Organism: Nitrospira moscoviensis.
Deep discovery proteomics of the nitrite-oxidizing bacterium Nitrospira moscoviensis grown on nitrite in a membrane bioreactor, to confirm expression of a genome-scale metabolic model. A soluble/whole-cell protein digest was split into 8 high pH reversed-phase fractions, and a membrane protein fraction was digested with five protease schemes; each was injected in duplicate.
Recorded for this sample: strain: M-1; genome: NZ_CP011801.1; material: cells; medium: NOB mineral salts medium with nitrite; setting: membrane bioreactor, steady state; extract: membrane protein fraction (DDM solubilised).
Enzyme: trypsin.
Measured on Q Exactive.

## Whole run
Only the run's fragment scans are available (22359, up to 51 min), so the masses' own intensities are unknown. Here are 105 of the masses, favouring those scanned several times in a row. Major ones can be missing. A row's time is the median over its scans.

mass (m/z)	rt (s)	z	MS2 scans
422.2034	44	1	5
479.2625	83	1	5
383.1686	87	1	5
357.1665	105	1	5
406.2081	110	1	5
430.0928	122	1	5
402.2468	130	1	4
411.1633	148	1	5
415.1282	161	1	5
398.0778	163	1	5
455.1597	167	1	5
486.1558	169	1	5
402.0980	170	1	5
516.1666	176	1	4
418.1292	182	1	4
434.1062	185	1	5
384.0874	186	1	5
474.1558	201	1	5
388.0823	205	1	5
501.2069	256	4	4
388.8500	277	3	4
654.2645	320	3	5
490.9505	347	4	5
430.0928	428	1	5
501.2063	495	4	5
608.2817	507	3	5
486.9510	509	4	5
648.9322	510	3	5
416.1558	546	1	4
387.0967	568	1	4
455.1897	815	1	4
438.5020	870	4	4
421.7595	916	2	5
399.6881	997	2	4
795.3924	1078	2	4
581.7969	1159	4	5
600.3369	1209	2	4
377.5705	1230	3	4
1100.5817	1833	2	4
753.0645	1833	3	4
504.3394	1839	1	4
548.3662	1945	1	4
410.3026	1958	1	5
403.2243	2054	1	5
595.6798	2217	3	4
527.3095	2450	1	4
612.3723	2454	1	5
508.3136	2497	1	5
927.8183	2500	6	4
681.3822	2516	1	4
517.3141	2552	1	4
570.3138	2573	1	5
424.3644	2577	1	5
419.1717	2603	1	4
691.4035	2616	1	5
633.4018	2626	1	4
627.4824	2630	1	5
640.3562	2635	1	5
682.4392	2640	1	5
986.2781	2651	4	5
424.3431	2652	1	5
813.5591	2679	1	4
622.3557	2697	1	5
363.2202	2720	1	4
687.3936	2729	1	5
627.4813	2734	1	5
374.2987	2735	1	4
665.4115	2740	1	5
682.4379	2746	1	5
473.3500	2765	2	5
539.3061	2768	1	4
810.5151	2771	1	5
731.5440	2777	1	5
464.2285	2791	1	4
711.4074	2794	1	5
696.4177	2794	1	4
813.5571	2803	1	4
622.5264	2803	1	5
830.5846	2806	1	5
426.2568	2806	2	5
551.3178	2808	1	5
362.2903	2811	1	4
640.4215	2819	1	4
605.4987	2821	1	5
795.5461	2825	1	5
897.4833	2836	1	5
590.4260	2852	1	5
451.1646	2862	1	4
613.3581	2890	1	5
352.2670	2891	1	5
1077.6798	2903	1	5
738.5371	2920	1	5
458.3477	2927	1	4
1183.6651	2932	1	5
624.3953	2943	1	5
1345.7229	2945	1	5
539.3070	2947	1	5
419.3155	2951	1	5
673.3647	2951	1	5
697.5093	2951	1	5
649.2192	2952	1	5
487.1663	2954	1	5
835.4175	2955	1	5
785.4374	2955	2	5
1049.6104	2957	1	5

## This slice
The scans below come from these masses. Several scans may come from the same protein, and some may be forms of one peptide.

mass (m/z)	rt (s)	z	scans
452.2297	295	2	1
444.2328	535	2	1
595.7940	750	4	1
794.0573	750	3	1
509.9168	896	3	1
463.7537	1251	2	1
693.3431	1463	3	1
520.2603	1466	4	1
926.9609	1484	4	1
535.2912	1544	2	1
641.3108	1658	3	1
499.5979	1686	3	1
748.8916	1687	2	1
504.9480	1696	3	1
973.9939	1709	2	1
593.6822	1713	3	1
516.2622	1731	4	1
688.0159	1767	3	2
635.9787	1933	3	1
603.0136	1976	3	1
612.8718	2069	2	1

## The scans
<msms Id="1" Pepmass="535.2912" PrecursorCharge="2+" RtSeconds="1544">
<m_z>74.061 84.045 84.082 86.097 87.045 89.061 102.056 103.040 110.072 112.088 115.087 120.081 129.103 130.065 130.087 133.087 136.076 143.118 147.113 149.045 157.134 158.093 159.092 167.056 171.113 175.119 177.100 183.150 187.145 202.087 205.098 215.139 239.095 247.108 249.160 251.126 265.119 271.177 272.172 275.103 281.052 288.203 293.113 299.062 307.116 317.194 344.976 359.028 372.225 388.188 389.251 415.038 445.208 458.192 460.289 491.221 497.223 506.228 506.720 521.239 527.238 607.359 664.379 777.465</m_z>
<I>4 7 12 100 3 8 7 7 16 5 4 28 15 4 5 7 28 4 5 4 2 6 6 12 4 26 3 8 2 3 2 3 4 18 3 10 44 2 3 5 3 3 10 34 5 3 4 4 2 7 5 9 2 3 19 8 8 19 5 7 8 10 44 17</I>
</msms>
Peaks accounted for: y1 +R at 175.12; y2 +I at 288.20; y3 +T at 389.25; y4 +A at 460.29; y5 +F at 607.36; y6 +G at 664.38; y7 +L at 777.47; b2 +EY at 293.11; y1-17 at 158.09; y2-17 at 271.18; y3-17 at 372.23; b2-18 at 275.10; b3-18 at 388.19; b4-18 at 445.21; a1 at 102.06; a2 at 265.12; internal LG-28 at 143.12; internal LG at 171.11; internal TI-28 at 187.15; internal GF at 205.10; internal TI at 215.14; T immonium at 74.06; E-18 immonium at 84.05; L/I immonium at 86.10; R-17 immonium at 112.09; F immonium at 120.08; Y immonium at 136.08
Potential peptides:
  EYLGFATIR - high, 99%

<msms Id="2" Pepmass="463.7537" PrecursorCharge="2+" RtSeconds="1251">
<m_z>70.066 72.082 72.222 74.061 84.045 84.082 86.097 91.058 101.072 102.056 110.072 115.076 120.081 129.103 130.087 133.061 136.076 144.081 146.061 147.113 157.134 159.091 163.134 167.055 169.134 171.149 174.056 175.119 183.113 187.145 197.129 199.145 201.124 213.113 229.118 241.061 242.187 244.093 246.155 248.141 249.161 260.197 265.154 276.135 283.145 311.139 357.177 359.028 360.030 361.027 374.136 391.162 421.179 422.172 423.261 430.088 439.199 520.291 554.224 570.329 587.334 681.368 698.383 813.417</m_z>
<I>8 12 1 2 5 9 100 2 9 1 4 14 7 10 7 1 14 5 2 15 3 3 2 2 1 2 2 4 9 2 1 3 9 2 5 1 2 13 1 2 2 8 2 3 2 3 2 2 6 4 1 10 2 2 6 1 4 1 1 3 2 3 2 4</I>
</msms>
Peaks accounted for: y1 +K at 147.11; y2 +L at 260.20; y3 +Y at 423.26; y4 +F at 570.33; y5 +Q at 698.38; y6 +D at 813.42; b2 +LD at 229.12; b3 +Q at 357.18; y1-18 at 129.10; y1-17 at 130.09; y2-18 at 242.19; y5-17 at 681.37; a2 at 201.12; internal DQ at 244.09; internal QF-28 at 248.14; internal QF at 276.14; internal FY-28 at 283.15; internal FY at 311.14; internal DQF at 391.16; internal QFY at 439.20; internal DQFY at 554.22; Q-17 immonium at 84.05; K-17 immonium at 84.08; L/I immonium at 86.10; Q immonium at 101.07; F immonium at 120.08; Y immonium at 136.08
Potential peptides:
  LDQFYLK - high, 99%

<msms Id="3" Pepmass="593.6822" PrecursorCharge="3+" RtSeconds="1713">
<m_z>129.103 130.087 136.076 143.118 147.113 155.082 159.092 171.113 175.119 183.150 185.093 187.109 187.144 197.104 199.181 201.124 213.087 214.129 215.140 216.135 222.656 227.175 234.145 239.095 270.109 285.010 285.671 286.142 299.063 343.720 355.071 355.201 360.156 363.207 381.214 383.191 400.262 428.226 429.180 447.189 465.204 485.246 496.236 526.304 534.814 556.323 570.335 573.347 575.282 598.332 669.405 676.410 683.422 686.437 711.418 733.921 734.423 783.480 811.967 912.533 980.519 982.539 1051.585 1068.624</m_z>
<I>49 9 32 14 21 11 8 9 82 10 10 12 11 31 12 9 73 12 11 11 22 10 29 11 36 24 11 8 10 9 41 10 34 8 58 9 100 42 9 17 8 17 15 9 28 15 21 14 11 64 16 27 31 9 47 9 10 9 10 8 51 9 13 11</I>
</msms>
Peaks accounted for: y1 +R at 175.12; y3(2+) +LR at 222.66; y4 +E at 573.35; y5 +L at 686.44; y5(2+) at 343.72; y6(2+) +L at 400.26; y9 +PGD at 1068.62; y9(2+) at 534.81; y12(2+) +GLL at 676.41; y13(2+) +D at 733.92; b2 +GR at 214.13; b4 +VD at 428.23; b5 +G at 485.25; b6 +L at 598.33; b7 +L at 711.42; b10 +PGD at 980.52; y4-17 at 556.32; y5-17 at 669.41; y9-17 at 1051.59; y9-17(2+) at 526.30; b2-17 at 197.10; a6 at 570.34; a7 at 683.42; internal GL-28 at 143.12; internal PG at 155.08; internal GL at 171.11; internal LL-28 at 199.18; internal LL at 227.18; internal PGD at 270.11; internal DGL at 286.14; internal LPGD at 383.19; y13(2+) isotope at 734.42
Potential peptides:
  GRVDGLLPGDLLELRR - high, 99%

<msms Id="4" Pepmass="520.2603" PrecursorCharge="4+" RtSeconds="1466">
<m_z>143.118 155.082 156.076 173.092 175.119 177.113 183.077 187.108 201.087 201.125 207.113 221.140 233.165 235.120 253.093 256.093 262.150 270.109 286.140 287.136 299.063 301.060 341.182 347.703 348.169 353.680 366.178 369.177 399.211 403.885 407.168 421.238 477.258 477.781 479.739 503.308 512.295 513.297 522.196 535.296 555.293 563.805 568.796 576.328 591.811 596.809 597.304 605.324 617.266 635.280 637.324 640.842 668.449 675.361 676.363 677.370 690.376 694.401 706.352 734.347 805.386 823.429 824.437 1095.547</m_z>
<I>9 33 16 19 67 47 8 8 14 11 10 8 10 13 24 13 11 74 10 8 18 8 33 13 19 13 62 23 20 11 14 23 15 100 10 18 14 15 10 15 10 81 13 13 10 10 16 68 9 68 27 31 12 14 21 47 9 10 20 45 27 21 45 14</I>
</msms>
Peaks accounted for: y1 +R at 175.12; y5 at 694.40; y5(2+) at 347.70; y6(2+) +F at 421.24; y7(2+) +L at 477.78; y8(2+) +D at 535.30; y9(2+) +G at 563.81; y10(2+) +M(ox) at 637.32; b3 +LDH at 366.18; b6 +PGD at 635.28; b7 +V at 734.35; b8 +A at 805.39; y3-17 at 477.26; y4-17 at 576.33; y5-17 at 677.37; y6-17 at 824.44; y9-17(2+) at 555.29; y10-64(2+) at 605.32; b3-18 at 348.17; b6-18 at 617.27; a2 at 201.13; a7 at 706.35; internal PG at 155.08; internal HP at 235.12; internal DH at 253.09; internal PGD at 270.11; internal DVA at 286.14; internal PGDV at 369.18; internal DHPG at 407.17
Potential peptides:
  LDHPGDVAM(ox)GDLFTVYRR - high, 99%

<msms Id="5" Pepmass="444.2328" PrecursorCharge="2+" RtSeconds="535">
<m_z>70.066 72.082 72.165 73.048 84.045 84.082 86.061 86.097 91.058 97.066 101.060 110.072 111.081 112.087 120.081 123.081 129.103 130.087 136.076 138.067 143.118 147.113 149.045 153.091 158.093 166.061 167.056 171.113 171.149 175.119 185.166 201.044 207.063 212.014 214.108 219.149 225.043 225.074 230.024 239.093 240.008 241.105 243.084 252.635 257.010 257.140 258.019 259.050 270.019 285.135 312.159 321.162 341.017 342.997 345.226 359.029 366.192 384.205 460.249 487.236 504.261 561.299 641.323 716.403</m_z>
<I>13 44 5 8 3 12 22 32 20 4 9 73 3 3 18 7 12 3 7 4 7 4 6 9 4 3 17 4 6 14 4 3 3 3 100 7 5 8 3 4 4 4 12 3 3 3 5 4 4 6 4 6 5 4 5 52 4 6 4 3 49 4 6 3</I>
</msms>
Peaks accounted for: y1 +R at 175.12; y4 +PMT at 504.26; y4(2+) at 252.64; y5 +H at 641.32; y5(2+) at 321.16; b3 +VFH at 384.21; y1-17 at 158.09; y4-17 at 487.24; y5-18(2+) at 312.16; b3-18 at 366.19; a2 at 219.15; P immonium at 70.07; V immonium at 72.08; H immonium at 110.07; R-17 immonium at 112.09; F immonium at 120.08
Potential peptides:
  VFHPMTR - medium, 65%
  another sequence or form - very low, 35%

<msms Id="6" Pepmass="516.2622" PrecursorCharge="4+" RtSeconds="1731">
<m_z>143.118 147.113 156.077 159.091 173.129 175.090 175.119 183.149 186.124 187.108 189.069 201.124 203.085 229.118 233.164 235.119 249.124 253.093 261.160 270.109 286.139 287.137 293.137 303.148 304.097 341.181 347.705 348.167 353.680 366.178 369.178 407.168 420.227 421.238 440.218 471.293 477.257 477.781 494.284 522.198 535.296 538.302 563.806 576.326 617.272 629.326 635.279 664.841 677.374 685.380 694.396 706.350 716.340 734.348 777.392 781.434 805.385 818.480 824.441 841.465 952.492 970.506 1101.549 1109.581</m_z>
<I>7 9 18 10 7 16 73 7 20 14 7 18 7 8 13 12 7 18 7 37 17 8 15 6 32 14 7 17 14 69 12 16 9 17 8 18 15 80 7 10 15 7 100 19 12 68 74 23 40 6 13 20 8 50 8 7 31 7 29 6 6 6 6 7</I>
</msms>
Compared with scan 4, this peptide measures about 15.99 Da lighter. Shared peaks include scan 4's b8, y1, y5, y5(2+), y6(2+), y7(2+), y8(2+) and y9(2+). Moved by the same mass, divided by the ion's charge: scan 4's y10(2+) to 629.33.
Peaks accounted for: y1 +R at 175.12; y3 +YR at 494.28; y5 +TV at 694.40; y5(2+) at 347.71; y6 +F at 841.47; y6(2+) at 421.24; y7(2+) +L at 477.78; y8(2+) +D at 535.30; y9(2+) +G at 563.81; y10(2+) +M at 629.33; y11(2+) +A at 664.84; b2 +LD at 229.12; b3 +H at 366.18; b6 +PGD at 635.28; b7 +V at 734.35; b8 +A at 805.39; y3-17 at 477.26; y4-17 at 576.33; y5-17 at 677.37; y6-17 at 824.44; y9-17 at 1109.58; b3-18 at 348.17; b6-18 at 617.27; b7-18 at 716.34; a2 at 201.12; a7 at 706.35; a8 at 777.39; internal AM-28 at 175.09; internal MG at 189.07; internal AM at 203.09; internal LF-28 at 233.16; internal HP at 235.12; internal FT at 249.12; internal DH at 253.09; internal LF at 261.16; internal PGD at 270.11; internal DVA at 286.14; internal MGD at 304.10; internal PGDV at 369.18; internal DHPG at 407.17; internal PGDVA at 440.22
Potential peptides:
  LDHPGDVAMGDLFTVYRR - high, 99%

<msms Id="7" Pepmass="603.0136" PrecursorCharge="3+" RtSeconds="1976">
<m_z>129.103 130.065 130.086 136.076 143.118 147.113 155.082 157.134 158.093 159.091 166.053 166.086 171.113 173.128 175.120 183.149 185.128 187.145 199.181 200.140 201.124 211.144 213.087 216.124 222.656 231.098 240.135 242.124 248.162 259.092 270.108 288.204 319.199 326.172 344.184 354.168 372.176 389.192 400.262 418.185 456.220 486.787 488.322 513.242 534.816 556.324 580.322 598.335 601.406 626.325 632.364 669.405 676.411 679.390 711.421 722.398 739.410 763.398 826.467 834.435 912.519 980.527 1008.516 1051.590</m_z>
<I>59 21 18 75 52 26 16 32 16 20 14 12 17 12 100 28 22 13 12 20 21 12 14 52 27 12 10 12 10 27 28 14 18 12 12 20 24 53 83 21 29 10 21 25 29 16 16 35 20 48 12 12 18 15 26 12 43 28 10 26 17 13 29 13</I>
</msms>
Compared with scan 3, the neutral mass is about 27.99 Da heavier. Shared peaks include that scan's y1, y3(2+), y6(2+), y9(2+) and y12(2+). Shifted by that mass: that scan's b2 to 242.12, b4 to 456.22, b5 to 513.24, b6 to 626.33, b7 to 739.41.
Peaks accounted for: y1 +R at 175.12; y3(2+) +LR at 222.66; y6(2+) +LLE at 400.26; y9(2+) +PGD at 534.82; y12(2+) +GLL at 676.41; b2 +(fo)-GR at 242.12; b4 +VD at 456.22; b5 +G at 513.24; b6 +L at 626.33; b7 +L at 739.41; b10 +PGD at 1008.52; y1-17 at 158.09; y4-17 at 556.32; y5-17 at 669.41; y9-17 at 1051.59; a6 at 598.34; a7 at 711.42; internal PGD at 270.11
Potential peptides:
  (fo)-GRVDGLLPGDLLELRR - medium, 80%
  another sequence or form - very low, 20%

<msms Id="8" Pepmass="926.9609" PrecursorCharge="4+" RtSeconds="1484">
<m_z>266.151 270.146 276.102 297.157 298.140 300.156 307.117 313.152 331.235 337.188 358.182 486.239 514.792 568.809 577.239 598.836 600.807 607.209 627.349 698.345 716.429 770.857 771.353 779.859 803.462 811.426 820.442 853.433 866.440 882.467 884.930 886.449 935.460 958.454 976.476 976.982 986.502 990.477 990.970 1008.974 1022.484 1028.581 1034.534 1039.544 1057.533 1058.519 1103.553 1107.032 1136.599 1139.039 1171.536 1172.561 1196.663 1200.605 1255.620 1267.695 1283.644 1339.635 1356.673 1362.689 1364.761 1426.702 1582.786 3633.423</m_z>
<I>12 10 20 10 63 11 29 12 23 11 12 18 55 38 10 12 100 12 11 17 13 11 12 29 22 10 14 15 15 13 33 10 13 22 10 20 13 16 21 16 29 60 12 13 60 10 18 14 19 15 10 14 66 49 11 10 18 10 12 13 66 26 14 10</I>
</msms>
Peaks accounted for: y3 +LAK at 331.24; y7 at 716.43; y8 +S at 803.46; y10 +PQ at 1028.58; y10(2+) at 514.79; y12 +PA at 1196.66; y12(2+) at 598.84; y13 +A at 1267.70; y14 +P at 1364.76; b5 at 577.24; b14(2+) at 779.86; b16(2+) +PL at 884.93; b17(2+) +M(ox) at 958.45; b18(2+) +Q at 1022.48; b8-18 at 990.48; b14-18(2+) at 770.86; b14-17(2+) at 771.35; internal PAP at 266.15; internal QPA at 297.16; internal PAE at 298.14; internal PQS at 313.15; internal PAPA at 337.19; internal PLM(ox) at 358.18; internal PLM(ox)Q at 486.24
Potential peptides:
  TM(ox)RGDRFQFTGASSPLM(ox)QPAEPAPAPQSSQAVLAK - fairly high, 90%

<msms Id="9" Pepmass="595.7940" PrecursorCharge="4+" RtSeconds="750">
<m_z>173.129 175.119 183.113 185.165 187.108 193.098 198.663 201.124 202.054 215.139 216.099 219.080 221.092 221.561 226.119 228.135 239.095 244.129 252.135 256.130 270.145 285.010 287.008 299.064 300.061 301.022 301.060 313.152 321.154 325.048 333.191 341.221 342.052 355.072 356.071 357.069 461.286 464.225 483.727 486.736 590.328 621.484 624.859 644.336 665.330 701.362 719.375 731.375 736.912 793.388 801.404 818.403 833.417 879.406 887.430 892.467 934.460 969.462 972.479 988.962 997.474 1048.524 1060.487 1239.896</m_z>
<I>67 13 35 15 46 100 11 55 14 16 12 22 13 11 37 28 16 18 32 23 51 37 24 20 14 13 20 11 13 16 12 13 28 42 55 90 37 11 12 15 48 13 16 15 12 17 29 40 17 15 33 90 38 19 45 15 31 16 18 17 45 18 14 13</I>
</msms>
Peaks accounted for: y4 at 461.29; y5 +E at 590.33; y6 +E at 719.38; y7 +N at 833.42; y8 +T at 934.46; y15(2+) at 801.40; y17(2+) +GD at 887.43; y19(2+) +GY at 997.47; b2 +LS at 201.12; b20(2+) at 988.96; y6-18 at 701.36; b2-18 at 183.11; b3-18 at 270.15; a2 at 173.13; internal SVG-18 at 226.12; internal SVG at 244.13
Potential peptides:
  LSSVGYGDSRPAAANTNEEGRTK - fairly high, 90%

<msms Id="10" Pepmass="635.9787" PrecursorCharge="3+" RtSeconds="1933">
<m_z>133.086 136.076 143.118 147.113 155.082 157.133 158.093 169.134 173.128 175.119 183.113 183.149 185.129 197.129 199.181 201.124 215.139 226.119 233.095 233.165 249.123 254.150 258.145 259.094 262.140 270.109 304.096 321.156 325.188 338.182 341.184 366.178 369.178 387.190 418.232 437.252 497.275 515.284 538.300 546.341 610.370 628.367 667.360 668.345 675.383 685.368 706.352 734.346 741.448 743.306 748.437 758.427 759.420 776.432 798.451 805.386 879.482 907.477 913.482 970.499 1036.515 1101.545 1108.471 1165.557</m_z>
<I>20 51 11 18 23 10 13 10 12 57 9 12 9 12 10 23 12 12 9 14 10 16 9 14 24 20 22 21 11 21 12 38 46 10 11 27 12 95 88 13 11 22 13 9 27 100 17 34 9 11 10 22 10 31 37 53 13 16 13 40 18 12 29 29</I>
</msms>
Against scan 6, this peptide measures about 156.11 Da lighter. The peaks in common include scan 6's b3, b7, b8 and y1. Moved by the same mass: that scan's y3 to 338.18 (y2 here), y5 to 538.30 (y4 here), y6 to 685.37 (y5 here).
Peaks accounted for: y1 +R at 175.12; y2 +Y at 338.18; y3 +V at 437.25; y4 +T at 538.30; y5 +F at 685.37; y6 +L at 798.45; y7 +D at 913.48; y8 +G at 970.50; y9 +M at 1101.55; b3 +LDH at 366.18; b7 at 734.35; b8 +A at 805.39; b11 +MGD at 1108.47; y1-17 at 158.09; y2-17 at 321.16; y5-18 at 667.36; y5-17 at 668.35; a2 at 201.12; a7 at 706.35; internal PG at 155.08; internal FT at 249.12; internal PGD at 270.11; internal MGD at 304.10; internal PGDV at 369.18; Y immonium at 136.08
Potential peptides:
  LDHPGDVAMGDLFTVYR - high, 99%

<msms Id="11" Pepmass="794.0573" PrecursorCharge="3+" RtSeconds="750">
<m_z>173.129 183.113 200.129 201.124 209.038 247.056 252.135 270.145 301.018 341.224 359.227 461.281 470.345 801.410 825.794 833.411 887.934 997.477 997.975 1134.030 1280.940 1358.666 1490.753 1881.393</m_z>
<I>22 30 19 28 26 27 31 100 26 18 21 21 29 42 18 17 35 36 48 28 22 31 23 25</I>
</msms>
The same neutral mass as scan 9, at another charge and at about the same time. The peaks in common include scan 9's b2, y4, y7, y15(2+) and y19(2+).
Peaks accounted for: y4 at 461.28; y7 +NEE at 833.41; y13 at 1358.67; y15(2+) +SR at 801.41; y19(2+) at 997.48; y22(2+) +SSV at 1134.03; b2 +LS at 201.12; b2-18 at 183.11; b3-18 at 270.15; a2 at 173.13; y19(2+) isotope at 997.98
Potential peptides:
  LSSVGYGDSRPAAANTNEEGRTK - fairly high, 90%

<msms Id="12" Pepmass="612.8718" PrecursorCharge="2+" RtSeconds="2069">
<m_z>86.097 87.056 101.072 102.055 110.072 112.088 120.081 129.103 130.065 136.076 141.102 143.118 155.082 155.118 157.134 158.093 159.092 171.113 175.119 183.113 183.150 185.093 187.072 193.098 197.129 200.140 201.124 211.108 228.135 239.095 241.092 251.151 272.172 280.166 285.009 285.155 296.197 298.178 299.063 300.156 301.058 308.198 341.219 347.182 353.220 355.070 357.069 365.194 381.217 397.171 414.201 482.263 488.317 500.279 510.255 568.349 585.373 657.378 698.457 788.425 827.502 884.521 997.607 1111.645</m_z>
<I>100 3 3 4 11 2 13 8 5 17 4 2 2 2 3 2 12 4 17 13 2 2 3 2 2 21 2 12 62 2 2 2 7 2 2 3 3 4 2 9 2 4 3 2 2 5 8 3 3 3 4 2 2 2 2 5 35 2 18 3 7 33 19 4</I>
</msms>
Peaks accounted for: y1 +R at 175.12; y4 +SLL at 488.32; y5 +P at 585.37; y6 +L at 698.46; y7 +E at 827.50; y8 +G at 884.52; y9 +L at 997.61; y10 +N at 1111.65; b2 +IN at 228.14; b3 +L at 341.22; y1-17 at 158.09; y5-17 at 568.35; b2-17 at 211.11; b4-17 at 381.22; b5-17 at 510.26; a2 at 200.14; internal LG-28 at 143.12; internal LG at 171.11; internal SL-18 at 183.11; internal PS at 185.09; internal GE at 187.07; internal SL at 201.12; internal LPS-18 at 280.17; internal NLG at 285.16; internal LPS at 298.18; internal LGE at 300.16; internal NLGE at 414.20; L/I immonium at 86.10; N immonium at 87.06; E immonium at 102.06; R-17 immonium at 112.09
Potential peptides:
  INLGELPSLLR - high, 99%

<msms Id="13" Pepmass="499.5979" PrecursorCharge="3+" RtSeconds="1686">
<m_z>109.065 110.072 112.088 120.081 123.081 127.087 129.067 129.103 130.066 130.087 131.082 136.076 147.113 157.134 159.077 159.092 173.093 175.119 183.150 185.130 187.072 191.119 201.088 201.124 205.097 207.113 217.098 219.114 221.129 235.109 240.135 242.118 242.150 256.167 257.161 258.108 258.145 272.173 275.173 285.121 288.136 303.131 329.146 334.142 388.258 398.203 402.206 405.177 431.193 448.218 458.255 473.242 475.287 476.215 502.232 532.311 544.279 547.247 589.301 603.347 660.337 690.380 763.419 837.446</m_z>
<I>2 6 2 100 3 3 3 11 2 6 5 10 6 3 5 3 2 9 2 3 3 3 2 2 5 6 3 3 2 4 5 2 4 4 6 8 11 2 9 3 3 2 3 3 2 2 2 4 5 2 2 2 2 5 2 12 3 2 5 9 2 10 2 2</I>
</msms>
Peaks accounted for: y1 +K at 147.11; y2 +Q at 275.17; y3 +I at 388.26; y4 +S at 475.29; y5 +G at 532.31; y6 +A at 603.35; y7 +S at 690.38; y8 +F at 837.45; b2 +FG at 205.10; b3 +E at 334.14; b4 +A at 405.18; b5 +A at 476.22; b6 +L at 589.30; b7 +A at 660.34; y1-18 at 129.10; y1-17 at 130.09; y2-18 at 257.16; y2-17 at 258.15; a5 at 448.22; internal AG at 129.07; internal SA-28 at 131.08; internal AL-28 at 157.13; internal SA at 159.08; internal EA-28 at 173.09; internal AL at 185.13; internal GE at 187.07; internal AF-28 at 191.12; internal EA at 201.09; internal SI at 201.12; internal FS-28 at 207.11; internal FS-18 at 217.10; internal AF at 219.11; internal FS at 235.11; internal IQ at 242.15; internal AAL at 256.17; internal GEA at 258.11; internal SAGS at 303.13; internal GEAA at 329.15; F immonium at 120.08
Potential peptides:
  FGEAALAFSAGSIQK - high, 99%

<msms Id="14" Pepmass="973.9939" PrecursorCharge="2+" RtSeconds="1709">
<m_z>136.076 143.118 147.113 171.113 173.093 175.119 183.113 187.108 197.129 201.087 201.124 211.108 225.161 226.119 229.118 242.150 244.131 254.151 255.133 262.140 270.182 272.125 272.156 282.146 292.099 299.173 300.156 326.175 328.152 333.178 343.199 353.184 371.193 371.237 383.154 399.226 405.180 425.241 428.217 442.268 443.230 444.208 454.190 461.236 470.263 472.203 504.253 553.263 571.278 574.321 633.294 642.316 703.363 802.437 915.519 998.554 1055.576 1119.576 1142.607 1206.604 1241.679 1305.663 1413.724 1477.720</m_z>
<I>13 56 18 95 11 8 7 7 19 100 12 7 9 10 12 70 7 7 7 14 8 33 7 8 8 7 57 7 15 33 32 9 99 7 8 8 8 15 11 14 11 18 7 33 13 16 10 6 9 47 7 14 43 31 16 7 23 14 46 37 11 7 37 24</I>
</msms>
Peaks accounted for: y1 +K at 147.11; y2 +D at 262.14; y3 +A at 333.18; y4 +Q at 461.24; y5 +L at 574.32; y6 +E at 703.36; y7 +V at 802.44; y8 +I at 915.52; y10 +GM(ox) at 1119.58; y11 +S at 1206.60; y14 +GDV at 1477.72; b2 +AV at 171.11; b3 +A at 242.15; b4 +E at 371.19; b5 +V at 470.26; b7 +GD at 642.32; y2-18 at 244.13; y4-18 at 443.23; y4-17 at 444.21; y9-64 at 998.55; y10-64 at 1055.58; y11-64 at 1142.61; y12-64 at 1241.68; y14-64 at 1413.72; b4-18 at 353.18; a2 at 143.12; a4 at 343.20; a5 at 442.27; internal AE-28 at 173.09; internal VS at 187.11; internal AE at 201.09; internal EV-28 at 201.12; internal EV-18 at 211.11; internal EV at 229.12; internal VGD at 272.13; internal VAE-18 at 282.15; internal SGM(ox) at 292.10; internal VAE at 300.16; internal VAEV at 399.23; internal SGM(ox)I at 405.18; internal LQAD at 428.22
Potential peptides:
  AVAEVGDVSGM(ox)IVELQADK - high, 99%

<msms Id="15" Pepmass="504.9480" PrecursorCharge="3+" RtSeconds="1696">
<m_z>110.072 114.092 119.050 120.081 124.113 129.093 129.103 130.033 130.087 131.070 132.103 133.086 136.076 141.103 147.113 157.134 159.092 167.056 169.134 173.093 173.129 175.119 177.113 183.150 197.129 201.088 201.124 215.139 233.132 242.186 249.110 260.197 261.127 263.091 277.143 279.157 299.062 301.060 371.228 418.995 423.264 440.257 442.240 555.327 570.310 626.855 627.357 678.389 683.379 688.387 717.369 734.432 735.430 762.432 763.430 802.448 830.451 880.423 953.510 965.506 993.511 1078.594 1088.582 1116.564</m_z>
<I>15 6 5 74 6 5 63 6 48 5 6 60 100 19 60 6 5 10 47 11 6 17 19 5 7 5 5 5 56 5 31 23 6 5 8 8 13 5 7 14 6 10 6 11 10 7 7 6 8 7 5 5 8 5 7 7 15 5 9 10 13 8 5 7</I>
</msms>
Against scan 2, this peptide measures about 586.33 Da heavier. The peaks in common include that scan's y1, y2 and y3.
Peaks accounted for: y1 +K at 147.11; y2 +L at 260.20; y3 +Y at 423.26; y9(2+) at 570.31; y10(2+) +L at 626.86; b2 +M(ox)I at 261.13; y1-18 at 129.10; y1-17 at 130.09; y2-18 at 242.19; b2-64 at 197.13; a2 at 233.13; internal GRLD at 442.24; F immonium at 120.08; Y immonium at 136.08; y10(2+) isotope at 627.36
Potential peptides:
  M(ox)ILGRLDQFYLK - fairly high, 90%

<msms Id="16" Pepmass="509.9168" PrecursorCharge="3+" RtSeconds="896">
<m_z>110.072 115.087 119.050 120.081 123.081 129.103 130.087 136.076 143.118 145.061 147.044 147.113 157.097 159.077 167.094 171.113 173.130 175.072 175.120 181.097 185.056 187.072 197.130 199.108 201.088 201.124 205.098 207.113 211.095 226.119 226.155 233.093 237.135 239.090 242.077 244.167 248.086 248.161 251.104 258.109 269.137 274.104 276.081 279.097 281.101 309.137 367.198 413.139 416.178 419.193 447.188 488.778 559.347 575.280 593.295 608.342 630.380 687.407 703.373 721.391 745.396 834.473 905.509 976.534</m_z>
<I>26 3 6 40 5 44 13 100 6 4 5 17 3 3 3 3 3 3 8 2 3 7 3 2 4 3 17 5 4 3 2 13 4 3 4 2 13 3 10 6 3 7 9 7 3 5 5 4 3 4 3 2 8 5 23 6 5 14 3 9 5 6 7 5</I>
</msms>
Peaks accounted for: y1 +K at 147.11; y3 +GY at 367.20; y5 +PE at 593.30; y6 +K at 721.39; y7 +I at 834.47; y8 +A at 905.51; y9(2+) +A at 488.78; b2 +YD at 279.10; y1-18 at 129.10; y1-17 at 130.09; y5-18 at 575.28; y6-18 at 703.37; a2 at 251.10; internal GEA at 258.11; internal SGE at 274.10; internal PEGY at 447.19; Y immonium at 136.08
Potential peptides:
  YDSGEAAIKPEGYK - high, 99%

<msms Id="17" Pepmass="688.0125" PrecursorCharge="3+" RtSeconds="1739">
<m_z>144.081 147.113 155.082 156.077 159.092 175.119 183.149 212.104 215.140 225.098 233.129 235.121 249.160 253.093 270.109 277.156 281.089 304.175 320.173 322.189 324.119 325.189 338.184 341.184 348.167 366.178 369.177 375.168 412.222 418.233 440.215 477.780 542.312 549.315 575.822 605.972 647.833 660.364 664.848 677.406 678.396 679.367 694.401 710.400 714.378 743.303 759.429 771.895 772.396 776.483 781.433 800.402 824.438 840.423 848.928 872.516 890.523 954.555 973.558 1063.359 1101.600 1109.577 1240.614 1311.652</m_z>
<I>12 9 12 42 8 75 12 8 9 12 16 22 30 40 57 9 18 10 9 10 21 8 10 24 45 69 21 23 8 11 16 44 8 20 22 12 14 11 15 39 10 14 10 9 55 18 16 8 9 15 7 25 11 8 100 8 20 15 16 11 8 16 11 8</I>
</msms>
The same neutral mass as scan 6, at another charge and at about the same time. The peaks in common include scan 6's b3, y1, y5, y7(2+) and y11(2+).
Peaks accounted for: y1 +R at 175.12; y5 at 694.40; y7 +LF at 954.56; y7(2+) at 477.78; y11(2+) at 664.85; y12(2+) +V at 714.38; y13(2+) +D at 771.90; y14(2+) +G at 800.40; y15(2+) +P at 848.93; b3 +LDH at 366.18; y6-17 at 824.44; y9-17 at 1109.58; y10-17 at 1240.61; y11-17 at 1311.65; y15-17(2+) at 840.42; b3-18 at 348.17; a3 at 338.18; internal PG at 155.08; internal DH-28 at 225.10; internal HP at 235.12; internal DH at 253.09; internal PGD at 270.11; internal YR at 320.17; internal PGDV at 369.18; internal PGDVA at 440.22; y13(2+) isotope at 772.40
Potential peptides:
  LDHPGDVAMGDLFTVYRR - fairly high, 90%

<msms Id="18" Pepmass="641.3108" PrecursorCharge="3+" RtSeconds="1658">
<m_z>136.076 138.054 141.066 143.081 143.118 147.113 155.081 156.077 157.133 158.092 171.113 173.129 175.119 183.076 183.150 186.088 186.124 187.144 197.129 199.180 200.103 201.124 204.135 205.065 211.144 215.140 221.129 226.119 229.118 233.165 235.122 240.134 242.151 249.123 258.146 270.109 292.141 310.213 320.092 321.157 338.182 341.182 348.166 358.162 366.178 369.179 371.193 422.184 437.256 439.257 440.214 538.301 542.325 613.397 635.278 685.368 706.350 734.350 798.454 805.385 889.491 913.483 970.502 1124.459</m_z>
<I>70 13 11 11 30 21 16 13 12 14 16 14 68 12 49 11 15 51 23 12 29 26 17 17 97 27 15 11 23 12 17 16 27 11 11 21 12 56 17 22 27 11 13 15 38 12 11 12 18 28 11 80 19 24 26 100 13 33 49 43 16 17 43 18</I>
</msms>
Against scan 10, the neutral mass is about 16.00 Da heavier. Recurring here: that scan's y1, y2, y3, y4, y5, y6, y7 and y8. Moved by the same mass: that scan's b11 to 1124.46.
Peaks accounted for: y1 +R at 175.12; y2 +Y at 338.18; y3 +V at 437.26; y4 +T at 538.30; y5 +F at 685.37; y6 +L at 798.45; y7 +D at 913.48; y8 +G at 970.50; b2 +LD at 229.12; b3 +H at 366.18; b6 +PGD at 635.28; b7 +V at 734.35; b8 +A at 805.39; b11 +M(ox)GD at 1124.46; y1-17 at 158.09; y2-17 at 321.16; b3-18 at 348.17; a2 at 201.12; a7 at 706.35; internal VA-28 at 143.12; internal PG at 155.08; internal VA at 171.11; internal M(ox)G at 205.07; internal FT-28 at 221.13; internal FT at 249.12; internal PGD at 270.11; internal HPG at 292.14; internal M(ox)GD at 320.09; internal PGDV at 369.18; internal PGDVA at 440.21; Y immonium at 136.08
Potential peptides:
  LDHPGDVAM(ox)GDLFTVYR - high, 99%

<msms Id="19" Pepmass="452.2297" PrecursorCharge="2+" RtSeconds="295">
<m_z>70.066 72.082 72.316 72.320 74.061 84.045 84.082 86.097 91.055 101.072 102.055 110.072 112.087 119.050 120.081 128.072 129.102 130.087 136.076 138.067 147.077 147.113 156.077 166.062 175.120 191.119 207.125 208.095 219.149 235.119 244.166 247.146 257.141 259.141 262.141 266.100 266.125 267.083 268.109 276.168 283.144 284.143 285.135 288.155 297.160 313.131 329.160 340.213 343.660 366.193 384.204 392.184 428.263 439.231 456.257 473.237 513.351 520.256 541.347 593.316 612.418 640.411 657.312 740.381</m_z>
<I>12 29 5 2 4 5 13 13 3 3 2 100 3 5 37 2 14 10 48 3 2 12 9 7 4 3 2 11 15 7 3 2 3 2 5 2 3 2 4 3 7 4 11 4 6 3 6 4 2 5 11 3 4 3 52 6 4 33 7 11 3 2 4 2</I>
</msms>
Peaks accounted for: y1 +R at 175.12; y2 +T at 276.17; y4 +PM(ox) at 520.26; y5 +H at 657.31; y5(2+) at 329.16; b2 +VF at 247.15; b3 +H at 384.20; y2-17 at 259.14; y4-64 at 456.26; y5-64 at 593.32; y5-64(2+) at 297.16; y6-64 at 740.38; b3-18 at 366.19; a2 at 219.15; internal HP-28 at 207.13; internal HP at 235.12; internal FH-28 at 257.14; internal FH at 285.14; P immonium at 70.07; V immonium at 72.08; T immonium at 74.06; H immonium at 110.07; R-17 immonium at 112.09; F immonium at 120.08
Potential peptides:
  VFHPM(ox)TR - fairly high, 90%

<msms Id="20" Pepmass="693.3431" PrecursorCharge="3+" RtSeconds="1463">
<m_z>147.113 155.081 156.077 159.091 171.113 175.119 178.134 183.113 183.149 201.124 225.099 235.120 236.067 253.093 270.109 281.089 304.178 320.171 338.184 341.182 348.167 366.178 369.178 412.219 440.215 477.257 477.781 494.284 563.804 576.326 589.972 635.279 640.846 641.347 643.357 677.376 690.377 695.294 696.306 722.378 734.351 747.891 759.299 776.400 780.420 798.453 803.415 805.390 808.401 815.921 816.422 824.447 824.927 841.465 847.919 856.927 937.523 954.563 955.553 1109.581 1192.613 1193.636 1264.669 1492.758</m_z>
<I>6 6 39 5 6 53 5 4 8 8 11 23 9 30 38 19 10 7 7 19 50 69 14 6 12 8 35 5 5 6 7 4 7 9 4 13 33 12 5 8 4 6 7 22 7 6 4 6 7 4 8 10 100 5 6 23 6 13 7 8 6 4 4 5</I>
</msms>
The same neutral mass as scan 4, in a different charge state and at about the same time. Recurring here: scan 4's b3, b6, b7, b8, y1, y7(2+) and y9(2+).
Peaks accounted for: y1 +R at 175.12; y3 +YR at 494.28; y6 +FTV at 841.47; y7 +L at 954.56; y7(2+) at 477.78; y9(2+) +GD at 563.80; y12(2+) +VAM(ox) at 722.38; y14(2+) +GD at 808.40; y15(2+) +P at 856.93; b3 +LDH at 366.18; b6 +PGD at 635.28; b7 +V at 734.35; b8 +A at 805.39; y3-17 at 477.26; y4-17 at 576.33; y5-17 at 677.38; y6-17 at 824.45; y7-17 at 937.52; y9-17 at 1109.58; y12-64(2+) at 690.38; y14-64(2+) at 776.40; y15-64(2+) at 824.93; y15-18(2+) at 847.92; b3-18 at 348.17; a2 at 201.12; a3 at 338.18; internal PGD at 270.11; internal PGDV at 369.18; internal PGDVA at 440.22
Potential peptides:
  LDHPGDVAM(ox)GDLFTVYRR - high, 99%

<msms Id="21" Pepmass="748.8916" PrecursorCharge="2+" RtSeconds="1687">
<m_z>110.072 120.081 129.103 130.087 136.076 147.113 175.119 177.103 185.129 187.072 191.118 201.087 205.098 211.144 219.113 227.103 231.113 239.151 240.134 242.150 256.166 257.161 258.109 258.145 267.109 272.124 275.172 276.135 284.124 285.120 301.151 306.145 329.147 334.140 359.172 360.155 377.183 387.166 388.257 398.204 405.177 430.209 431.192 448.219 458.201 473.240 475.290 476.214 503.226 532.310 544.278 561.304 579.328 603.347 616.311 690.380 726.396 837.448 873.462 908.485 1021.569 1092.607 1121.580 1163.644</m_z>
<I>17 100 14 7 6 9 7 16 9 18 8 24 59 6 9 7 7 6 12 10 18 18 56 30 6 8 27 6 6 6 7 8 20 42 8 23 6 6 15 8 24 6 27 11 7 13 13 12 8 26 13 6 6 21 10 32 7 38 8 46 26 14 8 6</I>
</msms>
Same neutral mass as scan 13, at another charge and at about the same time. Recurring here: that scan's y1, y2, y3, y4, y5, y6, y7 and y8.
Peaks accounted for: y1 +K at 147.11; y2 +Q at 275.17; y3 +I at 388.26; y4 +S at 475.29; y5 +G at 532.31; y6 +A at 603.35; y7 +S at 690.38; y8 +F at 837.45; y9 +A at 908.49; y10 +L at 1021.57; y11 +A at 1092.61; y12 +A at 1163.64; b2 +FG at 205.10; b3 +E at 334.14; b4 +A at 405.18; b5 +A at 476.21; y1-18 at 129.10; y1-17 at 130.09; y2-18 at 257.16; y2-17 at 258.15; b4-18 at 387.17; b5-18 at 458.20; a2 at 177.10; a3 at 306.15; a4 at 377.18; a5 at 448.22; internal AL at 185.13; internal GE at 187.07; internal AF-28 at 191.12; internal EA at 201.09; internal AF at 219.11; internal IQ at 242.15; internal AAL at 256.17; internal GEA at 258.11; internal EAA at 272.12; internal GEAA at 329.15; F immonium at 120.08
Potential peptides:
  FGEAALAFSAGSIQK - high, 99%

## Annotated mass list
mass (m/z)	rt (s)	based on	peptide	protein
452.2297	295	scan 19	VFHPM(ox)TR	OmpA-like domain-containing protein (A0A0K2G6X2)
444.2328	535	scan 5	VFHPMTR (uncertain)	OmpA-like domain-containing protein (A0A0K2G6X2), if the peptide is right
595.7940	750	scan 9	LSSVGYGDSRPAAANTNEEGRTK	OmpA-like domain-containing protein (A0A0K2G6X2)
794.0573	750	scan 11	LSSVGYGDSRPAAANTNEEGRTK	OmpA-like domain-containing protein (A0A0K2G6X2)
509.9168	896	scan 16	YDSGEAAIKPEGYK	OmpA-like domain-containing protein (A0A0K2G6X2)
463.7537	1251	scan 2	LDQFYLK	OmpA-like domain-containing protein (A0A0K2G6X2)
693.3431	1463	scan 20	LDHPGDVAM(ox)GDLFTVYRR	OmpA-like domain-containing protein (A0A0K2G6X2)
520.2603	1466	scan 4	LDHPGDVAM(ox)GDLFTVYRR	OmpA-like domain-containing protein (A0A0K2G6X2)
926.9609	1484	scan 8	TM(ox)RGDRFQFTGASSPLM(ox)QPAEPAPAPQSSQAVLAK	OmpA-like domain-containing protein (A0A0K2G6X2)
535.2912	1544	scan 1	EYLGFATIR	OmpA-like domain-containing protein (A0A0K2G6X2)
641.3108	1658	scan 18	LDHPGDVAM(ox)GDLFTVYR	OmpA-like domain-containing protein (A0A0K2G6X2)
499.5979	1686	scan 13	FGEAALAFSAGSIQK	OmpA-like domain-containing protein (A0A0K2G6X2)
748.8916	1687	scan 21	FGEAALAFSAGSIQK	OmpA-like domain-containing protein (A0A0K2G6X2)
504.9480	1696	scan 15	M(ox)ILGRLDQFYLK	OmpA-like domain-containing protein (A0A0K2G6X2)
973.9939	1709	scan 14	AVAEVGDVSGM(ox)IVELQADK	OmpA-like domain-containing protein (A0A0K2G6X2)
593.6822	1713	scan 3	GRVDGLLPGDLLELRR	OmpA-like domain-containing protein (A0A0K2G6X2)
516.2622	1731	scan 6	LDHPGDVAMGDLFTVYRR	OmpA-like domain-containing protein (A0A0K2G6X2)
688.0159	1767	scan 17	LDHPGDVAMGDLFTVYRR	OmpA-like domain-containing protein (A0A0K2G6X2)
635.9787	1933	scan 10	LDHPGDVAMGDLFTVYR	OmpA-like domain-containing protein (A0A0K2G6X2)
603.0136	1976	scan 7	(fo)-GRVDGLLPGDLLELRR (uncertain)	OmpA-like domain-containing protein (A0A0K2G6X2), if the peptide is right
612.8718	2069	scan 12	INLGELPSLLR	OmpA-like domain-containing protein (A0A0K2G6X2)

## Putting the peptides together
- Scans 1, 2, 3, 4, 6, 8, 9, 10, 11, 12, 13, 14, 15, 16, 17, 18, 19, 20 and 21: 13 peptides of OmpA-like domain-containing protein (NITMOv2_0169, A0A0K2G6X2). These scans cover residues 33-47, 69-98, 102-117, 161-179, 195-210, 244-278, 304-328 and 394-416 of its 519 residues. Scans 5 and 7 may belong here too.